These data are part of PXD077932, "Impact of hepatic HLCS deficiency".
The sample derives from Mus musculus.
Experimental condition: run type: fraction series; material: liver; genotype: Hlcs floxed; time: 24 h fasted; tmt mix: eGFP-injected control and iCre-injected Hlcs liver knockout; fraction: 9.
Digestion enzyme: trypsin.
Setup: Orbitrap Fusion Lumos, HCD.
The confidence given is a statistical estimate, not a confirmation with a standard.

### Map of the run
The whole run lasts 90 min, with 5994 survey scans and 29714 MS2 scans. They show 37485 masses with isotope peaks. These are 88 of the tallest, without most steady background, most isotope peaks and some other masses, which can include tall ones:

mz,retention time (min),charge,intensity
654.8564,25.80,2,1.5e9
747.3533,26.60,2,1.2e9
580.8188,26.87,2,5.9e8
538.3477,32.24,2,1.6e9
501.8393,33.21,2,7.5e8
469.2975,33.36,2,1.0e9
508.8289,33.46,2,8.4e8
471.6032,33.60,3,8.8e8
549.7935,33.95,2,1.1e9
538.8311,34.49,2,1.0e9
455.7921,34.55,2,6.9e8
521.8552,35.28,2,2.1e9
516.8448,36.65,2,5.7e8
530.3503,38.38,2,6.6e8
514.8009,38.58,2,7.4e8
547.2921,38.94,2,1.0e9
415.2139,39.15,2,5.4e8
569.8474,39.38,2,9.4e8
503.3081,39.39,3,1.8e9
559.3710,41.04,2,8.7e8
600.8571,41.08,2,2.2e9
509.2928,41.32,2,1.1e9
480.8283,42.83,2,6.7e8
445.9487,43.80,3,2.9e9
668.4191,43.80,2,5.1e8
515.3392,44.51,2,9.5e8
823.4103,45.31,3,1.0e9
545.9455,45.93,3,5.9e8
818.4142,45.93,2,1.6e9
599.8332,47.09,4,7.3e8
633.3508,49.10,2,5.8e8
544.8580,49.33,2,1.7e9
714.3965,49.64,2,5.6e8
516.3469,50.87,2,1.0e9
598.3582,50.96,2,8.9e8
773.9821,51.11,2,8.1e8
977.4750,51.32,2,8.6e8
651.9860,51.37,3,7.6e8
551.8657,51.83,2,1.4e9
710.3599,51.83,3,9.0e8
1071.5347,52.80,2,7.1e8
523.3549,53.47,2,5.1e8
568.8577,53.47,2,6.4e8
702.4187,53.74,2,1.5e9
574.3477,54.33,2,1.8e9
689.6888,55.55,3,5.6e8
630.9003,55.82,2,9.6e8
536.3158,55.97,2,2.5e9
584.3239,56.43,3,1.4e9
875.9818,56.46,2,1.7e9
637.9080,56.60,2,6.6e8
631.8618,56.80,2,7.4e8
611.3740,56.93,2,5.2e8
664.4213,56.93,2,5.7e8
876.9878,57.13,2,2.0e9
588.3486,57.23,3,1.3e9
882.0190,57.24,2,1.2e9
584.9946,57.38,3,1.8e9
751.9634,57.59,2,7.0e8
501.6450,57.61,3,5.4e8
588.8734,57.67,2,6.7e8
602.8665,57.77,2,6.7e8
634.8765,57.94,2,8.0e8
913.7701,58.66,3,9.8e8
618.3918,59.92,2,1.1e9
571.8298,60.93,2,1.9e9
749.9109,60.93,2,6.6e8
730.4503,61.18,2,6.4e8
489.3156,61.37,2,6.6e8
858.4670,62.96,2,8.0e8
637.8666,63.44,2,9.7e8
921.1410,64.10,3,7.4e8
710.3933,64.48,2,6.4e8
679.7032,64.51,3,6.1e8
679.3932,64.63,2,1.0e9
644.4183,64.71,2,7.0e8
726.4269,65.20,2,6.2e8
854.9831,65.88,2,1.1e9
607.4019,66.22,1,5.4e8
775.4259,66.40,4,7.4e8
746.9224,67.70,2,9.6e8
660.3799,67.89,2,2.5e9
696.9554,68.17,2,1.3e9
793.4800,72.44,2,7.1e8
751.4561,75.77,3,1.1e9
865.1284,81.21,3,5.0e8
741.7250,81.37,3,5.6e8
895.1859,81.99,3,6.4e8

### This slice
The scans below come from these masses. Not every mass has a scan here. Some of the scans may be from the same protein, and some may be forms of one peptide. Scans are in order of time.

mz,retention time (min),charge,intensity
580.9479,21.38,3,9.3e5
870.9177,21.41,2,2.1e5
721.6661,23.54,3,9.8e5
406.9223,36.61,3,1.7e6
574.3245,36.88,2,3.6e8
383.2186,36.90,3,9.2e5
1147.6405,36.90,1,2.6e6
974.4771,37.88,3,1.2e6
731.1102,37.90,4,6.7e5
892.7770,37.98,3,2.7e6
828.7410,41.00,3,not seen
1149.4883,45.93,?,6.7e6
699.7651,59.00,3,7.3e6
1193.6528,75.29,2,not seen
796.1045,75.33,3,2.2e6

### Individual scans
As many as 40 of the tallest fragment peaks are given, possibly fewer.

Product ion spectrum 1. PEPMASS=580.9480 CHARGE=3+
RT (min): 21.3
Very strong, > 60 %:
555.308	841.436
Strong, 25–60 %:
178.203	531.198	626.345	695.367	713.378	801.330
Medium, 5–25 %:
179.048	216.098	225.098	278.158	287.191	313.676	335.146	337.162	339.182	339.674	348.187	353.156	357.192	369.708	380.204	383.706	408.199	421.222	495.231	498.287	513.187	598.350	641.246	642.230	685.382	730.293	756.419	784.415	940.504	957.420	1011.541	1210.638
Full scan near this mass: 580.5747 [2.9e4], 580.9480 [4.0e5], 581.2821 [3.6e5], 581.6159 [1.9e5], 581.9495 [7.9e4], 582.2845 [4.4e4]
Ranking:
* (tmt)-GPNGASAGVAAQHSQC(cam) | confident, 99%
Peaks accounted for: 841.436: b8, 555.308: b4, 695.367: b6-H2O, 626.345: b5, 713.378: b6, 801.330: y7, 531.198: y4, 784.415: b7, 598.350: a5, 179.048: y1, 730.293: y6, 498.287: b3, 216.098: int(SQ), 957.420: y9, 940.504: b9, 685.382: a6, 513.187: y4-H2O, 287.191: b1, 408.199: int(AAQH), 641.246: y5-H2O, 225.098: int(HS), 756.419: a7, 337.162: int(AQH), 1210.638: b12, 642.230: y5-NH3, 353.156: int(QHS), 335.146: int(QHS-H2O), 1011.541: b10

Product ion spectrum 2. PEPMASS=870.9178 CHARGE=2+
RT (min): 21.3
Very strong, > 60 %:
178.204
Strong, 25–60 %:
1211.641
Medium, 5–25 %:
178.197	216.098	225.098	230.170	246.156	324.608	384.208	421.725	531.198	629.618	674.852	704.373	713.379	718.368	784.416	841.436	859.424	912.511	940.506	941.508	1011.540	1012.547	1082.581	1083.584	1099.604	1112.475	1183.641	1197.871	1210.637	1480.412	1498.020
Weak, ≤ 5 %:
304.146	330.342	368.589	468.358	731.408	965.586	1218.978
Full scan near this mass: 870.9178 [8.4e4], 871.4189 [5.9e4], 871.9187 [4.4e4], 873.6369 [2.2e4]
The same neutral mass as scan 1, at another charge and at about the same time. Shared peaks include that scan's b6, b7, b8, b9, b10, b12 and y4.
Ranking:
* (tmt)-GPNGASAGVAAQHSQC(cam) | probable, 90%
Peaks accounted for: 1012.547: b10 13C, 841.436: b8, 1011.540: b10, 1210.637: b12, 940.506: b9, 1082.581: b11, 784.416: b7, 531.198: y4, 713.379: b6, 216.098: int(GAS), 912.511: a9, 230.170: cleaved tag

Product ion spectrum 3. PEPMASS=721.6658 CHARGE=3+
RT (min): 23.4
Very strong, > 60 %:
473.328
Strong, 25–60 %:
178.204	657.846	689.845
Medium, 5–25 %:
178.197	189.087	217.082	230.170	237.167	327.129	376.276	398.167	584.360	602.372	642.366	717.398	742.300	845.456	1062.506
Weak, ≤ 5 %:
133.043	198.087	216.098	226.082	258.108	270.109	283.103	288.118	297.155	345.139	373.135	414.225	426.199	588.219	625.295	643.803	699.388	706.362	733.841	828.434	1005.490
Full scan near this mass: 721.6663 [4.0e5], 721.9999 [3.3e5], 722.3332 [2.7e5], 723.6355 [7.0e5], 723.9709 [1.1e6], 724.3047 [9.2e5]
Ranking: unknown

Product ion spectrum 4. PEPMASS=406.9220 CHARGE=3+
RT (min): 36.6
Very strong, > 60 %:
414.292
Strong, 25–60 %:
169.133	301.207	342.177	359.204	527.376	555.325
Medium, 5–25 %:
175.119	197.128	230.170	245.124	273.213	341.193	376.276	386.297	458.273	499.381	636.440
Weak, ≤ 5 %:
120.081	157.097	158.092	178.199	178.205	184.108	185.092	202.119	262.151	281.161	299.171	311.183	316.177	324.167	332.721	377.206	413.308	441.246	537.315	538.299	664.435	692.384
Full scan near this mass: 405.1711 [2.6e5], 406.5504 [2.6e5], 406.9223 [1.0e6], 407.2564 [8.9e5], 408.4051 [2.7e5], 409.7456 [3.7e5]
Ranking:
* (tmt)-ALLHPVPSR | confident, 99%
Peaks accounted for: 414.292: b2, 527.376: b3, 359.204: y3, 301.207: b1, 555.325: y5, 342.177: y3-NH3, 169.133: int(PV-CO), 175.119: y1, 386.297: a2, 230.170: cleaved tag, 499.381: a3, 273.213: a1, 458.273: y4, 245.124: y2-NH3, 341.193: y3-H2O, 197.128: int(PV), 636.440: a4, 664.435: b4, 158.092: y1-NH3, 185.092: int(PS), 537.315: y5-H2O, 262.151: y2, 157.097: int(PS-CO), 332.721: b4^2, 692.384: y6, 441.246: y4-NH3, 538.299: y5-NH3

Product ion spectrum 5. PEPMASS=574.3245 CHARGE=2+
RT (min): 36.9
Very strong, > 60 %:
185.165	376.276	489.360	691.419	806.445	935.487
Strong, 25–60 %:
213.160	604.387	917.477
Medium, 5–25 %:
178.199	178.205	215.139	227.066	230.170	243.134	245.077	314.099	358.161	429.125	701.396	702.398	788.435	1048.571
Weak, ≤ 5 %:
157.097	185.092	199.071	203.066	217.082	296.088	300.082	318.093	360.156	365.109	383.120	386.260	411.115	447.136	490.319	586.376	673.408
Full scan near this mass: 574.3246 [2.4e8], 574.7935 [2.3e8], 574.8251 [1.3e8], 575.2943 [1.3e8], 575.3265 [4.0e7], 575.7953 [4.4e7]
Ranking:
* VLEDSDLK(tmt) | confident, 99%
Peaks accounted for: 489.360: y2, 185.165: a2, 376.276: y1, 806.445: y5, 935.487: y6, 691.419: y4, 604.387: y3, 213.160: b2, 917.477: y6-H2O, 230.170: cleaved tag, 215.139: int(LE-CO), 243.134: int(LE), 1048.571: y7, 358.161: int(LED), 227.066: int(ED-H2O), 788.435: y5-H2O, 245.077: int(ED), 673.408: y4-H2O, 203.066: int(DS), 318.093: int(DSD), 586.376: y3-H2O, 300.082: int(DSD-H2O), 447.136: int(EDSD), 217.082: int(ED-CO)

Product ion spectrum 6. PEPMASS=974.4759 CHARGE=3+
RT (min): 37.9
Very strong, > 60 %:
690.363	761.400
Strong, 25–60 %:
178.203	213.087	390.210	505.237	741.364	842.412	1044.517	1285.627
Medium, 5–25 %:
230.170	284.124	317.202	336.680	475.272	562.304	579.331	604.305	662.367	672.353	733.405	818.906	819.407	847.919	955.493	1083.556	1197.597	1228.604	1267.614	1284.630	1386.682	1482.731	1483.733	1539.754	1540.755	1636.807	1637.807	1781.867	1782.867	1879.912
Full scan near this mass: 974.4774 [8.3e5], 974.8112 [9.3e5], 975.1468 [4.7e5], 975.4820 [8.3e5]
Ranking:
* (tmt)-STGSQAPDAPSGPGPTSNQLTHVDSAGR | confident, 99%
Peaks accounted for: 761.400: b6, 690.363: b5, 390.210: y4, 1044.517: b9, 842.412: y8, 505.237: y5, 741.364: y7, 1285.627: b12, 213.087: int(PD), 733.405: a6, 955.493: y9, 1483.733: y14 13C, 604.305: y6, 662.367: a5, 230.170: cleaved tag, 1284.630: y12, 1637.807: b16, 1482.731: y14, 1540.755: y15 13C, 1539.754: y15, 1636.807: y16, 819.407: y16^2 13C, 475.272: b3, 562.304: b4, 1197.597: y11, 1083.556: y10, 284.124: int(APD), 1228.604: b11, 818.906: y16^2, 672.353: b5-H2O, 1267.614: b12-H2O, 317.202: b1

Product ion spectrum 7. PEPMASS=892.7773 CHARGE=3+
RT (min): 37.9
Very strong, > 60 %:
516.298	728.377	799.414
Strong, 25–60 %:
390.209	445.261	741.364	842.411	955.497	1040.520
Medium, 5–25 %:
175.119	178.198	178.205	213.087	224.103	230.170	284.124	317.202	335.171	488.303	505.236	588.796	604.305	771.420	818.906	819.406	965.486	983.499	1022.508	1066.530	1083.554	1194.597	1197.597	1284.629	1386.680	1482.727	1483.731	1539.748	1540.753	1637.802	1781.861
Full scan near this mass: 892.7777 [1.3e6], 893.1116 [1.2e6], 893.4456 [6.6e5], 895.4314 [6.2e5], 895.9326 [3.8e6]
Compared with scan 6, this peptide measures about 245.10 Da lighter. The peaks in common include scan 6's y8, y9, y10, y11, y12, y14, y15 and y16^2. Moved by the same mass: that scan's b5 to 445.261 (b2 here), b6 to 516.298 (b3 here), b9 to 799.414 (b6 here), b11 to 983.499 (b8 here), b12 to 1040.520 (b9 here).
Ranking:
* (tmt)-SQAPDAPSGPGPTSNQLTHVDSAGR | confident, 99%
Peaks accounted for: 728.377: b5, 799.414: b6, 516.298: b3, 390.209: y4, 842.411: y8, 1040.520: b9, 741.364: y7, 955.497: y9, 445.261: b2, 505.236: y5, 604.305: y6, 983.499: b8, 1284.629: y12, 1197.597: y11, 1483.731: y14 13C, 488.303: a3, 1083.554: y10, 1482.727: y14, 1540.753: y15 13C, 1194.597: b11, 230.170: cleaved tag, 1539.748: y15, 1022.508: b9-H2O, 819.406: y16^2 13C, 771.420: a6, 317.202: b1, 965.486: b8-H2O, 1066.530: y10-NH3, 818.906: y16^2, 175.119: y1, 284.124: int(APD), 213.087: int(PD)

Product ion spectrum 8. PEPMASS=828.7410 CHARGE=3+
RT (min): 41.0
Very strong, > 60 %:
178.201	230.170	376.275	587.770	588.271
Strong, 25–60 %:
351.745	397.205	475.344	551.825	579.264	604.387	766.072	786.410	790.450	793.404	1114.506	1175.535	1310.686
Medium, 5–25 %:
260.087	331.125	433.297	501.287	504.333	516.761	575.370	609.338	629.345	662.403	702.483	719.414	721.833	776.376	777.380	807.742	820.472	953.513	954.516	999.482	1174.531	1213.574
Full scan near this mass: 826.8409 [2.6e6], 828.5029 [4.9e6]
Ranking:
* (tmt)-YREDHEDPSTAYADEVK(tmt) picked at isotope +1 | confident, 99%
Peaks accounted for: 588.271: b7^2 13C, 376.275: y1, 587.770: b7^2, 230.170: cleaved tag, 397.205: b4^2, 790.450: y5, 475.344: y2, 1175.535: b7 13C, 793.404: b4, 604.387: y3, 719.414: y4, 1174.531: b7, 954.516: y6 13C, 953.513: y6, 777.380: y12^2, 776.376: b4-NH3

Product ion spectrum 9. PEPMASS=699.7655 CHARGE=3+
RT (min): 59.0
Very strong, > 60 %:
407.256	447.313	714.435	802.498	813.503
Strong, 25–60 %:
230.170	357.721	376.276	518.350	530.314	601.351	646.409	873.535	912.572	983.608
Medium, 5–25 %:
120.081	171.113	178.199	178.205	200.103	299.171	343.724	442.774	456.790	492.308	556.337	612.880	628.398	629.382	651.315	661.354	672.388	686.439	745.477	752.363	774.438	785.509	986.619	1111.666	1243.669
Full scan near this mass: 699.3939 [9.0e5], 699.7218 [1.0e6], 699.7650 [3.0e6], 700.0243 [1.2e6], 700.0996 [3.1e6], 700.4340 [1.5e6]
Ranking:
* K(tmt)GDALVVAQLAGVQAAK(tmt) | probable, 90%
* (tmt)-KGDALVVAQLAGVQAAK(tmt) | unlikely, 10%
The doubt is over which residue is modified.
Peaks accounted for, taking the likeliest candidate: 714.435: b5, 813.503: b6, 802.498: y6, 407.256: b6^2, 447.313: y2, 376.276: y1, 873.535: y7, 646.409: y4, 518.350: y3, 601.351: b4, 230.170: cleaved tag, 912.572: b7, 530.314: b3, 357.721: b5^2, 983.608: b8, 456.790: b7^2, 629.382: y4-NH3, 745.477: y5, 686.439: a5, 986.619: y8, 492.308: b8^2, 1111.666: b9, 299.171: int(VAQ), 785.509: a6, 612.880: b10^2, 200.103: int(AQ), 628.398: y4-H2O, 171.113: int(VA), 556.337: b9^2

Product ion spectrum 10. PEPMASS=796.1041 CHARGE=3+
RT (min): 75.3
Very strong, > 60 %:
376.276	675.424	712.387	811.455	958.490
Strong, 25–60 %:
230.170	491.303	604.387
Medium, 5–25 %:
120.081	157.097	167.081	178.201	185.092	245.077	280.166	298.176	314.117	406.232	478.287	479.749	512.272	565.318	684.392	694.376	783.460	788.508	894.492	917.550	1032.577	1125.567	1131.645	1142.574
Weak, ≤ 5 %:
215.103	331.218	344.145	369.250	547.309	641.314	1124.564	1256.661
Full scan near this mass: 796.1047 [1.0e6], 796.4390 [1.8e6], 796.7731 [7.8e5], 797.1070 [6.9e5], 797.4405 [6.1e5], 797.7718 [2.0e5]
Ranking:
* (tmt)-TFSFVM(ox)PSLVDEIALDK(tmt) | confident, 99%
Peaks accounted for: 811.455: b5, 958.490: b6, 712.387: b4, 675.424: y4, 376.276: y1, 491.303: y2, 604.387: y3, 230.170: cleaved tag, 894.492: b6-CH4SO, 565.318: b3, 1032.577: y7, 788.508: y5, 684.392: a4, 512.272: int(PSLVD), 280.166: int(PSL-H2O), 783.460: a5, 298.176: int(PSL), 1131.645: y8, 167.081: int(PS-H2O), 120.081: imm F, 245.077: int(DE), 694.376: b4-H2O, 185.092: int(PS), 917.550: y6, 157.097: int(PS-CO), 1142.574: b8, 478.287: b2, 1125.567: b8-H2O 13C, 641.314: int(PSLVDE), 215.103: int(VD), 331.218: b1, 547.309: b3-H2O, 344.145: int(VDE), 1124.564: b8-H2O

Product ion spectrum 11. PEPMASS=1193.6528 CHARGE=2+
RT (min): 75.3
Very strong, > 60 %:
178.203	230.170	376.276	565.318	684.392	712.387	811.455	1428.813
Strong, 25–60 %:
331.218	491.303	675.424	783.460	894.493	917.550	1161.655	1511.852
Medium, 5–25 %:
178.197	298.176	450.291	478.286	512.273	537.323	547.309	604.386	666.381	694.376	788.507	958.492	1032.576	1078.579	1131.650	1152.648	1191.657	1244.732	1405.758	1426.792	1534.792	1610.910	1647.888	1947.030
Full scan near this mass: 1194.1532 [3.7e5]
The same neutral mass as scan 10, in a different charge state and at about the same time. Shared peaks include that scan's y1, y2, y3, y4, y5, y6, y7 and y8.
Ranking:
* (tmt)-TFSFVM(ox)PSLVDEIALDK(tmt) | confident, 99%
Peaks accounted for: 376.276: y1, 712.387: b4, 811.455: b5, 230.170: cleaved tag, 684.392: a4, 565.318: b3, 1428.813: y11, 894.493: b6-CH4SO, 783.460: a5, 1161.655: prec-CH4SO^2, 331.218: b1, 675.424: y4, 491.303: y2, 1511.852: y12-CH4SO, 917.550: y6, 1032.576: y7, 478.286: b2, 604.386: y3, 1131.650: y8, 694.376: b4-H2O, 958.492: b6, 788.507: y5, 1078.579: b8-CH4SO, 537.323: a3, 1405.758: b11-CH4SO, 1610.910: y13-CH4SO, 1534.792: b12-CH4SO, 547.309: b3-H2O, 1647.888: b13-CH4SO, 1191.657: b9-CH4SO, 450.291: a2, 298.176: int(PSL), 666.381: y10^2, 1244.732: y9, 1947.030: b16-CH4SO, 512.273: int(PSLVD)

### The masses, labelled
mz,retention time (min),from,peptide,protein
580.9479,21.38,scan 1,(tmt)-GPNGASAGVAAQHSQC(cam),Pdhb
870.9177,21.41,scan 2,(tmt)-GPNGASAGVAAQHSQC(cam),Pdhb
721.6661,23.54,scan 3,unlabelled,-
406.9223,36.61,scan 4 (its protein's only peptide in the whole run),(tmt)-ALLHPVPSR,Elp5 (rests on one peptide)
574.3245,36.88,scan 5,VLEDSDLK(tmt),Hspa5
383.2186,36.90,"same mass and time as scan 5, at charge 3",VLEDSDLK(tmt),Hspa5
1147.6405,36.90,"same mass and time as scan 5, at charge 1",VLEDSDLK(tmt),Hspa5
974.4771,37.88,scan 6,(tmt)-STGSQAPDAPSGPGPTSNQLTHVDSAGR,Mocs1
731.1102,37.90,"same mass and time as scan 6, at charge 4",(tmt)-STGSQAPDAPSGPGPTSNQLTHVDSAGR,Mocs1
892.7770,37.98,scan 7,(tmt)-SQAPDAPSGPGPTSNQLTHVDSAGR,Mocs1
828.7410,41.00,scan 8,(tmt)-YREDHEDPSTAYADEVK(tmt) picked at isotope +1,Etnppl
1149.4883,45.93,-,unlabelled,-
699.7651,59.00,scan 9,K(tmt)GDALVVAQLAGVQAAK(tmt) (site uncertain),Mocs1
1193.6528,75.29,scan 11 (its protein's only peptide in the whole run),(tmt)-TFSFVM(ox)PSLVDEIALDK(tmt),Slc37a4 (rests on one peptide)
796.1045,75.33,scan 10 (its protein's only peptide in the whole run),(tmt)-TFSFVM(ox)PSLVDEIALDK(tmt),Slc37a4 (rests on one peptide)

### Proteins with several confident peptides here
- Scans 6, 7 and 9: 3 peptides of Molybdenum cofactor biosynthesis protein 1 (Mocs1, Q5RKZ7). These scans cover residues 463-490 and 529-545 of its 636 residues.